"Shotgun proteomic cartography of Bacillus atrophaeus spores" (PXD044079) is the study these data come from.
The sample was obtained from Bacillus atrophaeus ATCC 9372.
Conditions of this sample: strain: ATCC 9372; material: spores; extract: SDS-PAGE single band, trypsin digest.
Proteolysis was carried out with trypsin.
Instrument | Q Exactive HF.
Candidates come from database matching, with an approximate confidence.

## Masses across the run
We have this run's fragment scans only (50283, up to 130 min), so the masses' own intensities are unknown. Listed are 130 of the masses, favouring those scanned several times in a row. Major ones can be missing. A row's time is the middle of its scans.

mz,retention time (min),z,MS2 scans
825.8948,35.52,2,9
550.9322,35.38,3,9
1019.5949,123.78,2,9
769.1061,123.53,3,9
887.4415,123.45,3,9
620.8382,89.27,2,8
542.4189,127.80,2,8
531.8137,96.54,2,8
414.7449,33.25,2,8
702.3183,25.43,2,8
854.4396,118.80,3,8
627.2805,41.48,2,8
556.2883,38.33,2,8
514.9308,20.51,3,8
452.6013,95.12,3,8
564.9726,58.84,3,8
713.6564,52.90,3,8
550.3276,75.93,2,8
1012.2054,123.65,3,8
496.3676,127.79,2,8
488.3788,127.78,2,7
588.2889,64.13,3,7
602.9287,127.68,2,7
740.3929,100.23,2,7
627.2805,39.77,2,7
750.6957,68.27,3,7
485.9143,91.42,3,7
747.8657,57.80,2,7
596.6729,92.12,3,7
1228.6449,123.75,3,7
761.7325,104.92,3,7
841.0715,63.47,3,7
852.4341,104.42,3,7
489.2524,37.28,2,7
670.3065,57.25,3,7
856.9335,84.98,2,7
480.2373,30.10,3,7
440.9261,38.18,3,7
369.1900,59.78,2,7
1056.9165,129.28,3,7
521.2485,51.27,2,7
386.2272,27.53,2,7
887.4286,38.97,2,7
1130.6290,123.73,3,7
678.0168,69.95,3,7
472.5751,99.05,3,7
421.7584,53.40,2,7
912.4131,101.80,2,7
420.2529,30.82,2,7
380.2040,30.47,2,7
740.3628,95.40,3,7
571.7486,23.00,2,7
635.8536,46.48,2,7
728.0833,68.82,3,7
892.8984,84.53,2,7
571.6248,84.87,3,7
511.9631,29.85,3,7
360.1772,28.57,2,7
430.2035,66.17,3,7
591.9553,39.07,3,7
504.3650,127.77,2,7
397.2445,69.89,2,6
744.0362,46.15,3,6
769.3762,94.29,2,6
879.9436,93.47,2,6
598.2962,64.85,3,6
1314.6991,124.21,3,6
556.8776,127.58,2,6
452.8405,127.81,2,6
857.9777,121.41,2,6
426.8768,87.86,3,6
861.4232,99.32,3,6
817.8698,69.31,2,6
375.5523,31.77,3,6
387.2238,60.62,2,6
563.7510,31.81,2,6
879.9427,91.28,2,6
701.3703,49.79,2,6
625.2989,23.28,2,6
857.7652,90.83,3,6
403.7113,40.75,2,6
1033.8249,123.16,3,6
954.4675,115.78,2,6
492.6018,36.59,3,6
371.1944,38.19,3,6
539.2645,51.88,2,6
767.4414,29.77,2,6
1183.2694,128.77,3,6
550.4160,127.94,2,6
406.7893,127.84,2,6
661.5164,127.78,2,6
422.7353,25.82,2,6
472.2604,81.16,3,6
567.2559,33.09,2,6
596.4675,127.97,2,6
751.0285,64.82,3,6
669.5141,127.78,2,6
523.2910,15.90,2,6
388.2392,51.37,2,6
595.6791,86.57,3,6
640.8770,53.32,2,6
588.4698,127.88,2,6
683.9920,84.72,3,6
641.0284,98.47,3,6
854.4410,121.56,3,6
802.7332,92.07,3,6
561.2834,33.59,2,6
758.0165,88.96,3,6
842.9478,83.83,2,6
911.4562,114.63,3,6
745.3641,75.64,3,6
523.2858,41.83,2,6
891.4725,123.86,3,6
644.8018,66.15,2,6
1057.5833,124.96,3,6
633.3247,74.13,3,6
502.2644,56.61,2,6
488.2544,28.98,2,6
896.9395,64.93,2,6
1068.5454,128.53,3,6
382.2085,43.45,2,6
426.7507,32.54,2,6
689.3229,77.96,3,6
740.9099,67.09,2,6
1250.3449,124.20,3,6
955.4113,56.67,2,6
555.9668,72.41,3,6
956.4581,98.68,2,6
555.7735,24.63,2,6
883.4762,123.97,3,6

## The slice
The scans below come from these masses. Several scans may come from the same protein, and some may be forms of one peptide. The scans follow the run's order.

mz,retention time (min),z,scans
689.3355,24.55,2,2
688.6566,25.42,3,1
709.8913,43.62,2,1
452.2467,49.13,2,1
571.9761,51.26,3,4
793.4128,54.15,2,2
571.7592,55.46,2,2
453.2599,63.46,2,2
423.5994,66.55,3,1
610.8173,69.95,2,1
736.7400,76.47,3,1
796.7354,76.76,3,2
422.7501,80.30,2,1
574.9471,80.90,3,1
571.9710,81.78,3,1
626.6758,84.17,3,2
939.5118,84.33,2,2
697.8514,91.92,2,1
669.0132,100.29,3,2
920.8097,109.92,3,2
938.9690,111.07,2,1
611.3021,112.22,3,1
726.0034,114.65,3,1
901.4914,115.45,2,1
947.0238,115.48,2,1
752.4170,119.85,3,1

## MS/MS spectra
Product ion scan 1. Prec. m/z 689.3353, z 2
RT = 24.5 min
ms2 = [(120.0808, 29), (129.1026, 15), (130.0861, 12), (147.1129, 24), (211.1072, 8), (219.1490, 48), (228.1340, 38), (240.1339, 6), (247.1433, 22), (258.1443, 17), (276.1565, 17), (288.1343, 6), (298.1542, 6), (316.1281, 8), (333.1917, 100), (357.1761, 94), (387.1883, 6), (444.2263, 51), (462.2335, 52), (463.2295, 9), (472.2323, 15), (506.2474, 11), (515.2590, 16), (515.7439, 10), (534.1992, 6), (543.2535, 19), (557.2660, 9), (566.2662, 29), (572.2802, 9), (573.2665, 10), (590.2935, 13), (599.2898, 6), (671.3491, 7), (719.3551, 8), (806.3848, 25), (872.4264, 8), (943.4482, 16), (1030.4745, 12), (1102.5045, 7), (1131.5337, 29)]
Best candidate: FVTSHSNVTEEK
Chance of being right: 0.99
Ions assigned:
imm F 120.08
y1-H2O 129.10
y1-NH3 130.09
y1 147.11
a2 219.15
b2 247.14
y2-H2O 258.14
y2 276.16
b7 2+ 387.19
y8-H2O 2+ 463.23
y8 2+ 472.23
y4 506.25
y9 2+ 515.74
b10-NH3 2+ 543.25
y10-H2O 2+ 557.27
y10 2+ 566.27
b5 572.28
y6 719.36
y7 806.38
b8 872.43
y8 943.45
y9 1030.47
b10 1102.50
y10 1131.53

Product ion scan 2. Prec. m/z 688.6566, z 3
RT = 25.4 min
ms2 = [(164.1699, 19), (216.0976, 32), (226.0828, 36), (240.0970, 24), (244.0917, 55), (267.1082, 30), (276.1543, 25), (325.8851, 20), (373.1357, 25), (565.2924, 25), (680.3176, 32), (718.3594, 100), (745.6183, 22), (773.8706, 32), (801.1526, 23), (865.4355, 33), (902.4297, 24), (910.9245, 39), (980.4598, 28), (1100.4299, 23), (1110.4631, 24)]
Best candidate: NEEQQPEKTDGKDSIMSK
Chance of being right: 0.90
Ions assigned:
a2 216.10
b2-H2O 226.08
b2 244.09
b3 373.14
y5 565.29
y6 680.32
y13 2+ 718.36
y14-NH3 2+ 773.87
y8 865.44
y16-NH3 2+ 902.43
y16 2+ 910.92
y9 980.46

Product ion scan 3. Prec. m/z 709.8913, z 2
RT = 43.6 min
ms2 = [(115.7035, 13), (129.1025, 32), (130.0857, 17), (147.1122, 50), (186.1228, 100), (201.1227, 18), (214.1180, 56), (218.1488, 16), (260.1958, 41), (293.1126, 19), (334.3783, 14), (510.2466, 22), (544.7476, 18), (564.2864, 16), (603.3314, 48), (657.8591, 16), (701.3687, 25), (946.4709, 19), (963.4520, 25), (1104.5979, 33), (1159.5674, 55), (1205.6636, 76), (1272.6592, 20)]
Best candidate: NVTGGYTRNPVLK
Chance of being right: 0.90
Ions assigned:
y1-H2O 129.10
y1-NH3 130.09
y1 147.11
a2 186.12
int VT 201.12
b2 214.12
y2 260.20
y11 2+ 603.33
precursor-NH3 2+ 701.37
b9 963.45
y10 1104.60
b11 1159.57
y11 1205.66
b12 1272.66

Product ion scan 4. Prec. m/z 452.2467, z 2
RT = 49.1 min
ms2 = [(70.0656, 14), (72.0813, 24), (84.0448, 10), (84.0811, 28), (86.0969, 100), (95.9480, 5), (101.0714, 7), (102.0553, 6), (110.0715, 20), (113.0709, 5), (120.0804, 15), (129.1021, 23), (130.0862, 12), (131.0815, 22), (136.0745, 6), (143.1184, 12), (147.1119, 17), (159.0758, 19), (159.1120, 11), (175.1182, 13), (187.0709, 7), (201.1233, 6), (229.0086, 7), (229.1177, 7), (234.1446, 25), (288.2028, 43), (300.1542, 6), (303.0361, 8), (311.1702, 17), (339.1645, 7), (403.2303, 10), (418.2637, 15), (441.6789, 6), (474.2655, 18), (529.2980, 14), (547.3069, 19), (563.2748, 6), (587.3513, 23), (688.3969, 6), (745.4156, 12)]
Best candidate: ASGTLADLR
Chance of being right: 0.99
Ions assigned:
imm L/I 86.10
a2 131.08
b2 159.08
y1 175.12
int AD 187.07
int DL-CO 201.12
int DL 229.12
y2 288.20
int LAD 300.15
y3 403.23
y4 474.27
y5 587.35
y6 688.40
y7 745.42

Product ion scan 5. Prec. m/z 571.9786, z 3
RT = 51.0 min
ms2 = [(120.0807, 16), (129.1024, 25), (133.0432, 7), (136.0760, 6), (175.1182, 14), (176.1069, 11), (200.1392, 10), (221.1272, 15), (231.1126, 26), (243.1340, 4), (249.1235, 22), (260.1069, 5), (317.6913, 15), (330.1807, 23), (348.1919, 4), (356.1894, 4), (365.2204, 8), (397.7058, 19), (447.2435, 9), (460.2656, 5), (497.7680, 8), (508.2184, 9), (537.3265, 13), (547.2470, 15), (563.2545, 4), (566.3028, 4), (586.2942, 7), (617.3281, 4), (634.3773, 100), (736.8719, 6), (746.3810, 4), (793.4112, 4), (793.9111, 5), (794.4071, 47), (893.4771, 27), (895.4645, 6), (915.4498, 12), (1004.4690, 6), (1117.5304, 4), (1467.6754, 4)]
Best candidate: KLNQLIEEAKGEEGR
Chance of being right: 0.90
Ions assigned:
y1 175.12
y5 547.25
precursor-NH3 3+ 566.30
y13 2+ 736.87
y7 746.38
y14 2+ 793.41
y14 2+ iso1 793.91
y9 1004.47
y10 1117.53

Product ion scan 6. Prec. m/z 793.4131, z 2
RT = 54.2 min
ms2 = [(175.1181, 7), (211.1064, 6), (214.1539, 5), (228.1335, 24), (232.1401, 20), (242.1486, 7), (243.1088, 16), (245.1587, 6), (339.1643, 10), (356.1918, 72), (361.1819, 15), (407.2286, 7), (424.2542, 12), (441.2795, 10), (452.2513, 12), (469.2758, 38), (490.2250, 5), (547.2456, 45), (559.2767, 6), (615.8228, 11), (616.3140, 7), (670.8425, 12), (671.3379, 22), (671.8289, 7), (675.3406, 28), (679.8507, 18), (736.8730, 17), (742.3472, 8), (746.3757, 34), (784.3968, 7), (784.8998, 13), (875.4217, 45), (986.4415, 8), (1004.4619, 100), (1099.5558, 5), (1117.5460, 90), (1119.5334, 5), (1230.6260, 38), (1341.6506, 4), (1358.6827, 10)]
Relative to scan 5, this peptide measures about 128.10 Da lighter. The peaks in common include scan 5's y1, y5, y7, y9, y10 and y13 2+.
Best candidate: LNQLIEEAKGEEGR
Chance of being right: 0.99
Ions assigned:
y1 175.12
b2-NH3 211.11
int QL-CO 214.15
b2 228.13
y2 232.14
int QL 242.15
int NQ 243.11
b3-NH3 339.16
b3 356.19
y3 361.18
a4 441.28
b4-NH3 452.25
b4 469.28
y4 490.23
y5 547.25
y10 2+ 559.28
y11 2+ 615.82
y12-H2O 2+ 670.84
y12-NH3 2+ 671.34
y6 675.34
y12 2+ 679.85
y13 2+ 736.87
y7 746.38
precursor-NH3 2+ 784.90
y8 875.42
y9 1004.46
y10 1117.55
y11 1230.63
y12-NH3 1341.65
y12 1358.68

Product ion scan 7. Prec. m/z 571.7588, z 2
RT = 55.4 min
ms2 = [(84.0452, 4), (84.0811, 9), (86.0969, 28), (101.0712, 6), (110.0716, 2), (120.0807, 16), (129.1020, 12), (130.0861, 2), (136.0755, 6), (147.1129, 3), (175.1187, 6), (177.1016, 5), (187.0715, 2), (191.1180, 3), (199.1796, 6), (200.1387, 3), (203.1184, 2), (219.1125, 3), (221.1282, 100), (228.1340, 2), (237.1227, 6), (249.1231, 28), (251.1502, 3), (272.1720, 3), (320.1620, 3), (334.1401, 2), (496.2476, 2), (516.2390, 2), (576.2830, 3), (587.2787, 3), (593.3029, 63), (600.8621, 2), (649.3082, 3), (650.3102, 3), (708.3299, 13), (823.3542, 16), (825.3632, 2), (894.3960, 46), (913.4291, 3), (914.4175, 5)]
Best candidate: TFADDPTGYR
Chance of being right: 0.99
Ions assigned:
imm F 120.08
imm Y 136.08
y1 175.12
int AD 187.07
int FA-CO 191.12
int FA 219.11
a2 221.13
b2 249.12
b3 320.16
int FAD 334.14
y4 496.25
y5-NH3 576.28
y5 593.30
y6 708.33
y7 823.35
y8 894.40

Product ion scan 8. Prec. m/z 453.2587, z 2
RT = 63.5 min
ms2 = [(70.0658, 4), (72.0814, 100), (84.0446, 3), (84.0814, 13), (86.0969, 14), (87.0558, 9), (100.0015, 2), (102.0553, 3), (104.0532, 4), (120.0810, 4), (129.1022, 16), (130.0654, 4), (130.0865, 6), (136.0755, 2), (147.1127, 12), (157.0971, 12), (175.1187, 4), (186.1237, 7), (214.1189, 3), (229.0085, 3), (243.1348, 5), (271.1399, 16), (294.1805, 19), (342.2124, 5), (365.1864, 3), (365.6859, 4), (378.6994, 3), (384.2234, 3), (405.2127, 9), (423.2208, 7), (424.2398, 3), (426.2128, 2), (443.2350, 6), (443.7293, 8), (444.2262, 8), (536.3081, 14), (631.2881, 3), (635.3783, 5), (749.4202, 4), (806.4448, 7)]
Best candidate: VGNVIEFK
Chance of being right: 0.99
Ions assigned:
imm V 72.08
imm E-H2O 84.04
imm K-NH3 84.08
imm L/I 86.10
imm N 87.06
imm E 102.06
imm F 120.08
a2 129.10
y1-NH3 130.09
y1 147.11
b2 157.10
int NV-CO 186.12
int NV 214.12
int IE 243.13
b3 271.14
y2 294.18
int GNVI 384.22
y3-H2O 405.21
y3 423.22
y4 536.31
y5 635.38
y6 749.42
y7 806.44

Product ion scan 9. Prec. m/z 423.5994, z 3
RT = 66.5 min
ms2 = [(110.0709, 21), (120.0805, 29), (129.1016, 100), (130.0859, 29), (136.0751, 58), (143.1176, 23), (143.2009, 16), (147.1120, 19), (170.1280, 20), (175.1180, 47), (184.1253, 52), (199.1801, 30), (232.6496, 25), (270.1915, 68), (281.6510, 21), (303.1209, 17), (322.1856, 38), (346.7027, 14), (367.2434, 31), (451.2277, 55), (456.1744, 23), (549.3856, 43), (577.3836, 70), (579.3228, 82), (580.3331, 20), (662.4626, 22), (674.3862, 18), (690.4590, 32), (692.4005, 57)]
Best candidate: RLPPLLKEFR
Chance of being right: 0.99
Ions assigned:
imm F 120.08
y1 175.12
b3 2+ 184.13
b4 2+ 232.65
b2 270.19
y4-NH3 2+ 281.65
y2 322.19
y5 2+ 346.70
b3 367.24
y3 451.23
a5 549.39
b5 577.38
y4 579.32
b6 690.46
y5 692.40

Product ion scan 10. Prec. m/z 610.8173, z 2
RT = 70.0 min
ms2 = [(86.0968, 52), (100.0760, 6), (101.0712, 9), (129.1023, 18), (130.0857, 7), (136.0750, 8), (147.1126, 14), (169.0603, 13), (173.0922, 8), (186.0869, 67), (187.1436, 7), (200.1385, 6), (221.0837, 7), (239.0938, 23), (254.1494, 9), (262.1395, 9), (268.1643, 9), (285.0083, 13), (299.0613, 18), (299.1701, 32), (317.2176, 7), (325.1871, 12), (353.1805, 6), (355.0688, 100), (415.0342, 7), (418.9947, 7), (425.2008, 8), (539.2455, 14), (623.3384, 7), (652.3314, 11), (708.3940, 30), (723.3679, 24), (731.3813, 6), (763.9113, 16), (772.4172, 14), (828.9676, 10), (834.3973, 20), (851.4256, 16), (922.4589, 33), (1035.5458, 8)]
Best candidate: ANLAQALNYDK
Chance of being right: 0.99
Ions assigned:
imm L/I 86.10
imm Q 101.07
y1-H2O 129.10
y1-NH3 130.09
imm Y 136.08
y1 147.11
b2-NH3 169.06
b2 186.09
y2 262.14
b3 299.17
b4-NH3 353.18
y3 425.20
y4 539.25
y5 652.33
y6 723.37
y7-NH3 834.40
y7 851.43
y8 922.46
y9 1035.55

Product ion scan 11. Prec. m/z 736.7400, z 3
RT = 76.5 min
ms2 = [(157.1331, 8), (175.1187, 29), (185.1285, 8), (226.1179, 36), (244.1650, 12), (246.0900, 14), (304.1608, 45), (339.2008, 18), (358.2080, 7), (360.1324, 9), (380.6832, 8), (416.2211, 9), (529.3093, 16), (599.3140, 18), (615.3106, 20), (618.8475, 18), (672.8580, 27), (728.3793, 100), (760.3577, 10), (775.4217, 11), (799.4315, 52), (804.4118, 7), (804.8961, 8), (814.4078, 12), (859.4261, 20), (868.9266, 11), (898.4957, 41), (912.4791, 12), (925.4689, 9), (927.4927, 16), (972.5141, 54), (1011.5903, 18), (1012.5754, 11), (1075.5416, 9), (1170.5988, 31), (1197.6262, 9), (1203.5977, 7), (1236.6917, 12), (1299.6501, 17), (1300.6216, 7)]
Best candidate: TTKYEHVIPQIVAIEQNPK
Chance of being right: 0.99
Ions assigned:
int AI-CO 157.13
int AI 185.13
int PQ 226.12
y2 244.17
int IPQ 339.20
y3 358.21
b6 2+ 380.68
b10 2+ 599.31
y5 615.31
y11 2+ 618.85
b6 760.36
y7 799.43
b7 859.43
y8 898.50
b8 972.51
y9 1011.59
b10 1197.63
y11 1236.69

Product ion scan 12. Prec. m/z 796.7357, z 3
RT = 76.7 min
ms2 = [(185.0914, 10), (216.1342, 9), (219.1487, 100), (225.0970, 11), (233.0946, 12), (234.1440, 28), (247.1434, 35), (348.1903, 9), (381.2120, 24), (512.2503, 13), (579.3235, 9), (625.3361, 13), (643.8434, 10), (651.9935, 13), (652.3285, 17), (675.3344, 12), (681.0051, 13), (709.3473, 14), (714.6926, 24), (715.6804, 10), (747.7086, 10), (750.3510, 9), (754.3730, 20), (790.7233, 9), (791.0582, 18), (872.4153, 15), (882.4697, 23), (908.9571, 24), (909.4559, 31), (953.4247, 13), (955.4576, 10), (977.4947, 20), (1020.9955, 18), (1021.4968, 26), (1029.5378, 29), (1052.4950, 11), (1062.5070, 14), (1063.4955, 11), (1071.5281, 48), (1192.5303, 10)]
Relative to scan 1, the neutral mass is about 1010.53 Da heavier. Shared peaks include scan 1's b2 and b8. Moved by the same mass, divided by the ion's charge: scan 1's y8 2+ to 977.49 (y16 2+ here), y9 2+ to 1021.00 (y17 2+ here), y10 2+ to 1071.53 (y18 2+ here).
Best candidate: FVTSHSNVTEEKFKELMFSK
Chance of being right: 0.99
Ions assigned:
y2-H2O 216.13
a2 219.15
int SH 225.10
y2 234.14
b2 247.14
b3 348.19
y3 381.21
y4 512.25
y9 2+ 579.32
y5 625.34
y10 2+ 643.84
y17 3+ 681.01
y19 3+ 747.71
y6 754.37
precursor-H2O 3+ 790.72
precursor-NH3 3+ 791.06
b8 872.42
y7 882.47
y15 2+ 908.96
y15 2+ iso1 909.46
b9-H2O 955.46
y16 2+ 977.49
y17 2+ 1021.00
y17 2+ iso1 1021.50
y8 1029.54
y18-H2O 2+ 1062.51
y18 2+ 1071.53

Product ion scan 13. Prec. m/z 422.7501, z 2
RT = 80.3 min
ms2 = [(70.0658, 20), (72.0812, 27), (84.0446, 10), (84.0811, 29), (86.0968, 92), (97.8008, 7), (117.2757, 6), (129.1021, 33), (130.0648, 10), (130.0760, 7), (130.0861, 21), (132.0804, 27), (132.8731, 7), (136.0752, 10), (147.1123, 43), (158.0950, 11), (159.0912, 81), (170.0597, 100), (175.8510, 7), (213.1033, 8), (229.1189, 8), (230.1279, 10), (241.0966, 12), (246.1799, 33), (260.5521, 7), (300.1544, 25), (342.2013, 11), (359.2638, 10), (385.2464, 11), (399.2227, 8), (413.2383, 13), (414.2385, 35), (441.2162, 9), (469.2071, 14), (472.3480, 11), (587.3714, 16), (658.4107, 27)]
Best candidate: WADLIVK
Chance of being right: 0.99
Ions assigned:
imm V 72.08
imm K-NH3 84.08
imm L/I 86.10
y1-H2O 129.10
y1-NH3 130.09
y1 147.11
imm W 159.09
int DL 229.12
a2 230.13
y2 246.18
int ADL 300.15
int DLI 342.20
y3 359.26
int ADLI 413.24
precursor-NH3 2+ 414.24
y4 472.35
y5 587.37
y6 658.41

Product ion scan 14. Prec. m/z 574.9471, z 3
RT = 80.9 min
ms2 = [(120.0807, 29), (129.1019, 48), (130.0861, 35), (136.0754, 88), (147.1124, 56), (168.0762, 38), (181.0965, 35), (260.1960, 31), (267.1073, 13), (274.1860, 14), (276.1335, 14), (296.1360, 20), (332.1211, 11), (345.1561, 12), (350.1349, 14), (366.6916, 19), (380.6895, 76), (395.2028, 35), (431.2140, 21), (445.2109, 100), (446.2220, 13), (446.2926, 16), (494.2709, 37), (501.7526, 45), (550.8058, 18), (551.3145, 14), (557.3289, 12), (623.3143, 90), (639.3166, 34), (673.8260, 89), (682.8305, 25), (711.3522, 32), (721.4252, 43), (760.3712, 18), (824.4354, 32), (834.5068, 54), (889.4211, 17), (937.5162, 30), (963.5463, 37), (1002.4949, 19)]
Best candidate: YC(cam)DSFIILHNGEVR
Chance of being right: 0.90
Ions assigned:
imm F 120.08
imm Y 136.08
y2 274.19
y6 711.35
y7 824.44
y8 937.52

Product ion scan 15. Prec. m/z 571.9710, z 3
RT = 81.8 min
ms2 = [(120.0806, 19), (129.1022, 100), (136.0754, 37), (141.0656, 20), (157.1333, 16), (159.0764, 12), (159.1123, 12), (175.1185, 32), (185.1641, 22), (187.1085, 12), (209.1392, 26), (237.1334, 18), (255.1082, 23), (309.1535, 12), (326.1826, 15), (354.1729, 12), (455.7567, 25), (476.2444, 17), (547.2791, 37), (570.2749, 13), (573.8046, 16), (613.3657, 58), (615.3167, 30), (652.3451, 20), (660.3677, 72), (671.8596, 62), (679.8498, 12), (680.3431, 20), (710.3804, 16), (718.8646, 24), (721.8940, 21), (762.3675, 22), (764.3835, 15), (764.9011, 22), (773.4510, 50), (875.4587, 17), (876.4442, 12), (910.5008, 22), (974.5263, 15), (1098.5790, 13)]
Best candidate: GGASVLMSTHILATAER
Chance of being right: 0.99
Ions assigned:
int AS-H2O 141.07
int AS 159.08
int SV-CO 159.11
y1 175.12
int SV 187.11
b4-H2O 255.11
b5-H2O 354.17
y8 2+ 455.76
y4 476.24
y5 547.28
y11 2+ 615.32
y6 660.37
y12 2+ 671.86
y14 2+ 764.90
y7 773.45
y8 910.50
y10 1098.58

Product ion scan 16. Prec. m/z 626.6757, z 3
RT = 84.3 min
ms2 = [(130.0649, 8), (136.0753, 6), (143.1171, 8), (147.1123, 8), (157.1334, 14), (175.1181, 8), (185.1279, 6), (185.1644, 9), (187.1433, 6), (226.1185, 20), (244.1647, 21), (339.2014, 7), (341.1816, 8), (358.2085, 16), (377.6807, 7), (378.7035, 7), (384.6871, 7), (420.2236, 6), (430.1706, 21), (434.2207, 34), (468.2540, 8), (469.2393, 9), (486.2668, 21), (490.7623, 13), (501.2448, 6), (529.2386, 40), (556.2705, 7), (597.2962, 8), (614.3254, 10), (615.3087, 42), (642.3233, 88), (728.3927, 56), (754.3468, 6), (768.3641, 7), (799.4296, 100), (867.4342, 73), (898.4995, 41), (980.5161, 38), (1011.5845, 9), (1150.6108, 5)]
Relative to scan 11, the neutral mass is about 330.19 Da lighter. Recurring here: that scan's y2, y3, y5, y7, y8 and y9. Moved by the same mass, divided by the ion's charge: scan 11's b6 to 430.17 (b3 here), b7 to 529.24 (b4 here), b8 to 642.32 (b5 here), b10 to 867.43 (b7 here), b10 2+ to 434.22 (b7 2+ here).
Best candidate: YEHVIPQIVAIEQNPK
Chance of being right: 0.99
Ions assigned:
imm Y 136.08
y1 147.11
int AI-CO 157.13
int AI 185.13
int PQ 226.12
y2 244.16
int IPQ 339.20
y3-NH3 341.18
y3 358.21
b3 430.17
b7 2+ 434.22
y4-H2O 468.25
y4-NH3 469.24
y4 486.27
b8 2+ 490.76
a4 501.24
b4 529.24
y5-H2O 597.30
a5 614.33
y5 615.31
b5 642.32
y6 728.39
y7 799.43
b7 867.43
y8 898.50
b8 980.52
y9 1011.58

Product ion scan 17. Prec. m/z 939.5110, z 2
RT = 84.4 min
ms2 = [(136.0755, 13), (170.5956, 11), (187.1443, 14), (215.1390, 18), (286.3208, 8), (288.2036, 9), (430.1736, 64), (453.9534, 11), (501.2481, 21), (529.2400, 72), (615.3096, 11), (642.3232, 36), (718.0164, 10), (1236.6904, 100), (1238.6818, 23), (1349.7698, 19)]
The same neutral mass as scan 16, in a different charge state and at about the same time. The peaks in common include that scan's b3, b4, b5 and y5.
Best candidate: YEHVIPQIVAIEQNPK
Chance of being right: 0.90
Ions assigned:
imm Y 136.08
b3 430.17
a4 501.25
b4 529.24
y5 615.31
b5 642.32
y11 1236.69
y12 1349.77

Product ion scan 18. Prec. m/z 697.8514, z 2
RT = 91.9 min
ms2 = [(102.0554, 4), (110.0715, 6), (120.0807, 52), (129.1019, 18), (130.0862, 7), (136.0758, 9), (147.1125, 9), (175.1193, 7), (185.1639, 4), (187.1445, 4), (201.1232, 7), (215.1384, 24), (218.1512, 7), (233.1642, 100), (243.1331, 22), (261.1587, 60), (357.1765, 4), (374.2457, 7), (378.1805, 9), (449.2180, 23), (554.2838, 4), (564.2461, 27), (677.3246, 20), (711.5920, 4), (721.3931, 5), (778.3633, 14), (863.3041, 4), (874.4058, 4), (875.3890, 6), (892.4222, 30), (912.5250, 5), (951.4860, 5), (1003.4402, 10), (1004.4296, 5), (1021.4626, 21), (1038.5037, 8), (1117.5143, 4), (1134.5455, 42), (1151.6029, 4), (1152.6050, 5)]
Best candidate: FILENTLDAC(cam)AK
Chance of being right: 0.99
Ions assigned:
imm E 102.06
imm F 120.08
y1-H2O 129.10
y1-NH3 130.09
y1 147.11
int TL-CO 187.14
y2-NH3 201.12
int TL 215.14
y2 218.15
a2 233.16
int LE 243.13
b2 261.16
int LEN 357.18
b3 374.25
y3 378.18
y4 449.22
y5 564.25
y6 677.32
y7 778.36
y8-H2O 874.41
y8-NH3 875.39
y8 892.42
y9-H2O 1003.44
y9-NH3 1004.43
y9 1021.46
y10-NH3 1117.51
y10 1134.55

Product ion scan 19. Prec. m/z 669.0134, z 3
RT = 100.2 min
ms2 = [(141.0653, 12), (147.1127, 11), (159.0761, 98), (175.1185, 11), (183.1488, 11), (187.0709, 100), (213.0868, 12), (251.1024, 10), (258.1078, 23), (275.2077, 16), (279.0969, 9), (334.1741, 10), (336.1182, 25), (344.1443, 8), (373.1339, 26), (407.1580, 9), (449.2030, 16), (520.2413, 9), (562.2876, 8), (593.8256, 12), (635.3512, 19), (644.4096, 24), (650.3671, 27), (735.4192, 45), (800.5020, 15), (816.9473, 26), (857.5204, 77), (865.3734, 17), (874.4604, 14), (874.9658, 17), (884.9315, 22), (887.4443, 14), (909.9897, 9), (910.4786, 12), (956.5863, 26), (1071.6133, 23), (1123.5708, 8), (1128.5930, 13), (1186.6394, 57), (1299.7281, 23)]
Best candidate: DAADYGLIDDVGGVGQAIKK
Chance of being right: 0.99
Ions assigned:
y1 147.11
a2 159.08
b2 187.07
int DY-CO 251.10
b3 258.11
y2 275.21
int DY 279.10
int YGL 334.17
int DYG 336.12
int IDD 344.14
b4 373.13
int ADYG 407.16
int DYGL 449.20
y12 2+ 593.83
y6 644.41
y13 2+ 650.37
y15 2+ 735.42
y8 800.50
y16 2+ 816.95
y9 857.52
y17 2+ 874.46
y17 2+ iso1 874.97
y18 2+ 909.99
y10 956.59
y11 1071.61
y12 1186.64
y13 1299.73

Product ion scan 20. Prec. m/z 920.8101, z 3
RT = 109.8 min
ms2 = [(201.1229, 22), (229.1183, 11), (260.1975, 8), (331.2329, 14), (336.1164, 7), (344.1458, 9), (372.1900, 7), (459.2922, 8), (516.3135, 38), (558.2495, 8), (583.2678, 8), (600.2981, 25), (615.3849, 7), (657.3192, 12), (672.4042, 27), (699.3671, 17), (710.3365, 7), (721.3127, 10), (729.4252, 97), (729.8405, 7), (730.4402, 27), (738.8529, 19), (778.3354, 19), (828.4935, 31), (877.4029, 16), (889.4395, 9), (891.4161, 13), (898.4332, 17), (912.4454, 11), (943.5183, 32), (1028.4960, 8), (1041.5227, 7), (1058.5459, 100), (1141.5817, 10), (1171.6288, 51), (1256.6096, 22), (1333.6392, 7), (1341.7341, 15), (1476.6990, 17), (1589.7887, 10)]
Best candidate: DIGTNVVGKDAADYGLIDDVGGVGQAIK
Chance of being right: 0.99
Ions assigned:
a2 201.12
b2 229.12
y2 260.20
y3 331.23
int DYG 336.12
int IDD 344.15
int GTNV 372.19
y4 459.29
y5 516.31
b6-NH3 583.27
b6 600.30
y6 615.38
y7 672.40
b7 699.37
b14 2+ 710.34
y8 729.43
b15-H2O 2+ 729.84
b15 2+ 738.85
y9 828.49
y10 943.52
y11-NH3 1041.52
y11 1058.55
b12 1141.58
y12 1171.63
b13 1256.61
y14 1341.73
b15 1476.70
b16 1589.79

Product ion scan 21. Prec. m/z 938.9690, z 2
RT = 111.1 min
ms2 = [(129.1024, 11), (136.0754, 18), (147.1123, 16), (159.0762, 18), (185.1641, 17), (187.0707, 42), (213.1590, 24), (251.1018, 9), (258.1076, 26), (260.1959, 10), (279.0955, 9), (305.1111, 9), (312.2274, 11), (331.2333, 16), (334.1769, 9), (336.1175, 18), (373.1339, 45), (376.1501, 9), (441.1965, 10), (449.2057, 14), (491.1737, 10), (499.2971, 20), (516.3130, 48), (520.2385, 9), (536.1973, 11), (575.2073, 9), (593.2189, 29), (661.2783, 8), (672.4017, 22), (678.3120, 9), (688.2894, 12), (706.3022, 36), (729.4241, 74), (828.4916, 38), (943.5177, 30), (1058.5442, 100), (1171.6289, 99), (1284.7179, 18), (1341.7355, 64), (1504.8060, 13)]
Relative to scan 19, this peptide measures about 128.09 Da lighter. Recurring here: that scan's b2, b3, b4 and y1. Shifted by that mass: that scan's y6 to 516.31 (y5 here), y8 to 672.40 (y7 here), y9 to 729.42 (y8 here), y10 to 828.49 (y9 here), y11 to 943.52 (y10 here).
Best candidate: DAADYGLIDDVGGVGQAIK
Chance of being right: 0.99
Ions assigned:
y1-H2O 129.10
imm Y 136.08
y1 147.11
a2 159.08
b2 187.07
int DY-CO 251.10
b3 258.11
y2 260.20
int DY 279.10
y3 331.23
int YGL 334.18
int DYG 336.12
b4 373.13
y5 516.31
b5 536.20
b6-H2O 575.21
b6 593.22
y7 672.40
a7 678.31
b7-H2O 688.29
b7 706.30
y8 729.42
y9 828.49
y10 943.52
y11 1058.54
y12 1171.63
y13 1284.72
y14 1341.74
y15 1504.81

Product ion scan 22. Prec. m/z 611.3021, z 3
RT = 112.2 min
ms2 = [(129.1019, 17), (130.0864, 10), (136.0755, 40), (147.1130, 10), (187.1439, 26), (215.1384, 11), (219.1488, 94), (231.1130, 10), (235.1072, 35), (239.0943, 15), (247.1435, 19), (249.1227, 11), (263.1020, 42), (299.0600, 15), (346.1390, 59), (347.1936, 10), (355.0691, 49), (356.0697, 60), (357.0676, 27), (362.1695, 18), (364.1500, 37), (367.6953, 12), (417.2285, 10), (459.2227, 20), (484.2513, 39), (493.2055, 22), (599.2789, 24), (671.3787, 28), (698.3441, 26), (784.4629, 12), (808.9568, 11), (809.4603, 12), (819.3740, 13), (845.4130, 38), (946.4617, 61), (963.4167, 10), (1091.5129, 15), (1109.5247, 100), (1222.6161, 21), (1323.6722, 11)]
Best candidate: VFDFTIYTFVDHAEK
Chance of being right: 0.99
Ions assigned:
y1-H2O 129.10
y1-NH3 130.09
imm Y 136.08
y1 147.11
int TI-CO 187.14
int TI 215.14
a2 219.15
int FT-H2O 231.11
int FD-CO 235.11
b2 247.14
int FT 249.12
int FD 263.10
int DFT-H2O 346.14
y3 347.19
b3 362.17
int DFT 364.15
y4 484.25
y5 599.28
y6 698.34
y7 845.41
y8 946.46
y9-H2O 1091.51
y9 1109.52
y10 1222.62
y11 1323.67

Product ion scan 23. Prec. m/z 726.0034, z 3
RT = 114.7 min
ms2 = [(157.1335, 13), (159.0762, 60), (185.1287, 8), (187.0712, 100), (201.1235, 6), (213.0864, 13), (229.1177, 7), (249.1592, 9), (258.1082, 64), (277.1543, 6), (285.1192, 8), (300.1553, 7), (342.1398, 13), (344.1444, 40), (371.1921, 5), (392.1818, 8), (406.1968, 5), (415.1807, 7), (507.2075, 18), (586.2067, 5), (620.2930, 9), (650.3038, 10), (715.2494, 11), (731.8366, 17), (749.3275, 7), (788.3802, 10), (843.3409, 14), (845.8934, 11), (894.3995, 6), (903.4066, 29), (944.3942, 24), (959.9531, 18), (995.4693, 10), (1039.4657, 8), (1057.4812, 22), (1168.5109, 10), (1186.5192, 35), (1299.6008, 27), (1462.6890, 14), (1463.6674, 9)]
Best candidate: DAALDDLYIELTKEEDGHE
Chance of being right: 0.99
Ions assigned:
int AL-CO 157.13
a2 159.08
int AL 185.13
b2 187.07
int LD-CO 201.12
int LD 229.12
int LY-CO 249.16
b3 258.11
int LY 277.15
y2 285.12
int ALD 300.16
y3 342.14
int LDD 344.14
b4 371.19
int DLY 392.18
int YIE 406.20
int ALDD 415.18
int DDLY 507.21
y5 586.21
y11 2+ 650.30
y6 715.25
y12 2+ 731.84
y13 2+ 788.38
y7 843.34
y14 2+ 845.89
y15-H2O 2+ 894.40
y15 2+ 903.41
y8 944.39
y16 2+ 959.95
y17 2+ 995.47
y9-H2O 1039.47
y9 1057.48
y10-H2O 1168.51
y10 1186.52
y11 1299.60

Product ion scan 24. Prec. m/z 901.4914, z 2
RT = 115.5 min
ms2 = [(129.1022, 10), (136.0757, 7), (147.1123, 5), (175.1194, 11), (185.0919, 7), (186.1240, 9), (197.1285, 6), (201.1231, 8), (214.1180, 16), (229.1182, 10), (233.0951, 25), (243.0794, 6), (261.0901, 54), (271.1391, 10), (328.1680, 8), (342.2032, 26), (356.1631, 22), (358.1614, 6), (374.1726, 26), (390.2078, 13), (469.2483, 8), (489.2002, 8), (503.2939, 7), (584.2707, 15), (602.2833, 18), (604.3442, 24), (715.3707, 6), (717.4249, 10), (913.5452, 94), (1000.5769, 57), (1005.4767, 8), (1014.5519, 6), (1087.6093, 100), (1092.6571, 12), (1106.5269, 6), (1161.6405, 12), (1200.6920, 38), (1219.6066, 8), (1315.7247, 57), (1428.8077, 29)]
Best candidate: EMILDLSSPVITLSQR
Chance of being right: 0.99
Ions assigned:
y1 175.12
int SP 185.09
int PV 197.13
int LS 201.12
int LD 229.12
a2 233.10
b2-H2O 243.08
b2 261.09
int ILD 342.20
b3-H2O 356.16
b3 374.17
y3 390.21
b4-H2O 469.25
y4 503.29
b5-H2O 584.27
b5 602.28
y5 604.34
b6 715.37
y6 717.42
y8 913.55
y9 1000.58
y10 1087.61
y11 1200.69
y12 1315.72
y13 1428.81

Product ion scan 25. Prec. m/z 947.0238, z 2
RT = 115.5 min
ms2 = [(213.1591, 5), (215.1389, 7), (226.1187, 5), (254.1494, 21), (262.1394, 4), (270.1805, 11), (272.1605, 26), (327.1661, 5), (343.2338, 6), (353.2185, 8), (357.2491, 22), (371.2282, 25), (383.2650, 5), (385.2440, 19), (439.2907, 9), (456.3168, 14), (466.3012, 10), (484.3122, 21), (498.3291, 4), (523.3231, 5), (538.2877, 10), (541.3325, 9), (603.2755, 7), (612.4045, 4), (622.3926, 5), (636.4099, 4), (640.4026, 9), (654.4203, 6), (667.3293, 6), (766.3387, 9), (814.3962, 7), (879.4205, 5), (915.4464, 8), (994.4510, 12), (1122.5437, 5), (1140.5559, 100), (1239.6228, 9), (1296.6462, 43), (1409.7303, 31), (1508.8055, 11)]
Best candidate: LTGLVIGVPQTFEYLDK
Chance of being right: 0.99
Ions assigned:
int LV 213.16
b2 215.14
int PQ 226.12
b3-H2O 254.15
y2 262.14
int GLV 270.18
b3 272.16
int PQT 327.17
a4 357.25
int TGLV 371.23
int GLVI 383.27
b4 385.24
a5 456.32
b5-H2O 466.30
b5 484.31
y4 538.29
int PQTFE 603.28
b7-H2O 636.41
b7 654.42
y5 667.33
int PQTFEY 766.34
y6 814.40
y7 915.45
y9-H2O 1122.54
y9 1140.56
y10 1239.62
y11 1296.65
y12 1409.73
y13 1508.81

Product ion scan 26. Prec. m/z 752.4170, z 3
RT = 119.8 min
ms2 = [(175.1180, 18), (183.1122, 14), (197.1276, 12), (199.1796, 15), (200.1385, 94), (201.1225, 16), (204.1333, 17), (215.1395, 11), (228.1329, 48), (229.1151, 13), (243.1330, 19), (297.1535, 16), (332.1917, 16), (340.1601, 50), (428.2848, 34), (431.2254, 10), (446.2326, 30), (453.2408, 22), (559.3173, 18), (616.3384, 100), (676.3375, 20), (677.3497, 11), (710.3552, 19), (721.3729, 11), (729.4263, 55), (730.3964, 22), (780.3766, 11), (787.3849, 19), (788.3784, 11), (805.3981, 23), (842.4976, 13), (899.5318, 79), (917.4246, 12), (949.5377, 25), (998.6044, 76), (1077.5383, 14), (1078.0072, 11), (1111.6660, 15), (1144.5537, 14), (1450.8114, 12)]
Best candidate: NISFTLEPNQIVGLIGLNGAGK
Chance of being right: 0.99
Ions assigned:
int IS-H2O 183.11
int TL-H2O 197.13
a2 200.14
int IS 201.12
y2 204.13
int TL 215.14
b2 228.13
int LE 243.13
b3-H2O 297.15
y4 332.19
int PNQ 340.16
y5 446.23
int PNQI 453.24
y6 559.32
y7 616.34
y8 729.43
b7-H2O 787.38
b7-NH3 788.38
b7 805.40
y9 842.50
y10 899.53
y11 998.60
y12 1111.67
b10 1144.55
y15 1450.81

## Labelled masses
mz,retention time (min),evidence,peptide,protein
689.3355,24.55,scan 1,FVTSHSNVTEEK,TepA (A0ABM5LWH2)
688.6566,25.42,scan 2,NEEQQPEKTDGKDSIMSK,TepA (A0ABM5LWH2)
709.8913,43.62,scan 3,NVTGGYTRNPVLK,ABC transporter (ATP-binding protein) (A0ABM5LUE4)
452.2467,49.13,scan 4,ASGTLADLR,ABC transporter (ATP-binding protein) (A0ABM5LUE4)
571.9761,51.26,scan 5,KLNQLIEEAKGEEGR,TepA (A0ABM5LWH2)
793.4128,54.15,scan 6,LNQLIEEAKGEEGR,TepA (A0ABM5LWH2)
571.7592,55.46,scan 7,TFADDPTGYR,ABC transporter (ATP-binding protein) (A0ABM5LUE4)
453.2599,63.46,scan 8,VGNVIEFK,DUF2187 domain-containing protein (A0ABM5LVB8)
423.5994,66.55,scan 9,RLPPLLKEFR,ABC transporter (ATP-binding protein) (A0ABM5LUE4)
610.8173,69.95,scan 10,ANLAQALNYDK,Component of the piezosome (Stressosome) (A0ABM5LVA5)
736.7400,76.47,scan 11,TTKYEHVIPQIVAIEQNPK,TepA (A0ABM5LWH2)
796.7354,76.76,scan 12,FVTSHSNVTEEKFKELMFSK,TepA (A0ABM5LWH2)
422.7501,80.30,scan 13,WADLIVK,Component of the piezosome (Stressosome) (A0ABM5LVA5)
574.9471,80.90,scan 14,YC(cam)DSFIILHNGEVR,ABC transporter (ATP-binding protein) (A0ABM5LUE4)
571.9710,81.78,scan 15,GGASVLMSTHILATAER,ABC transporter (ATP-binding protein) (A0ABM5LUE4)
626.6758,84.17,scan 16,YEHVIPQIVAIEQNPK,TepA (A0ABM5LWH2)
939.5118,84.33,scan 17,YEHVIPQIVAIEQNPK,TepA (A0ABM5LWH2)
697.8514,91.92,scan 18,FILENTLDAC(cam)AK,Component of the piezosome (Stressosome) (A0ABM5LVA5)
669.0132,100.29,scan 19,DAADYGLIDDVGGVGQAIKK,TepA (A0ABM5LWH2)
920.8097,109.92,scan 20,DIGTNVVGKDAADYGLIDDVGGVGQAIK,TepA (A0ABM5LWH2)
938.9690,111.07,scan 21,DAADYGLIDDVGGVGQAIK,TepA (A0ABM5LWH2)
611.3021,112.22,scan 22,VFDFTIYTFVDHAEK,Component of the piezosome (Stressosome) (A0ABM5LVA5)
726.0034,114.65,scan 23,DAALDDLYIELTKEEDGHE,ABC transporter (ATP-binding protein) (A0ABM5LUE4)
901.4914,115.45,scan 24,EMILDLSSPVITLSQR,Component of the piezosome (Stressosome) (A0ABM5LVA5)
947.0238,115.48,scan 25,LTGLVIGVPQTFEYLDK,TepA (A0ABM5LWH2)
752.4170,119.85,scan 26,NISFTLEPNQIVGLIGLNGAGK,ABC transporter (ATP-binding protein) (A0ABM5LUE4)

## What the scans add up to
- Scans 1, 2, 5, 6, 11, 12, 16, 17, 19, 20, 21 and 25: 11 peptides of TepA (BATR1942_06200, A0ABM5LWH2). These scans cover residues 8-25, 64-82, 151-167, 175-194 and 200-242 of its 245 residues.
- Scans 3, 4, 7, 9, 14, 15, 23 and 26: 8 peptides of ABC transporter (ATP-binding protein) (BATR1942_02650, A0ABM5LUE4). These scans cover residues 8-42, 66-75, 114-123, 183-222 and 229-247 of its 247 residues.
- Scans 10, 13, 18, 22 and 24: 5 peptides of Component of the piezosome (Stressosome) (BATR1942_04320, A0ABM5LVA5). These scans cover residues 127-148, 159-174, 191-202 and 267-277 of its 277 residues.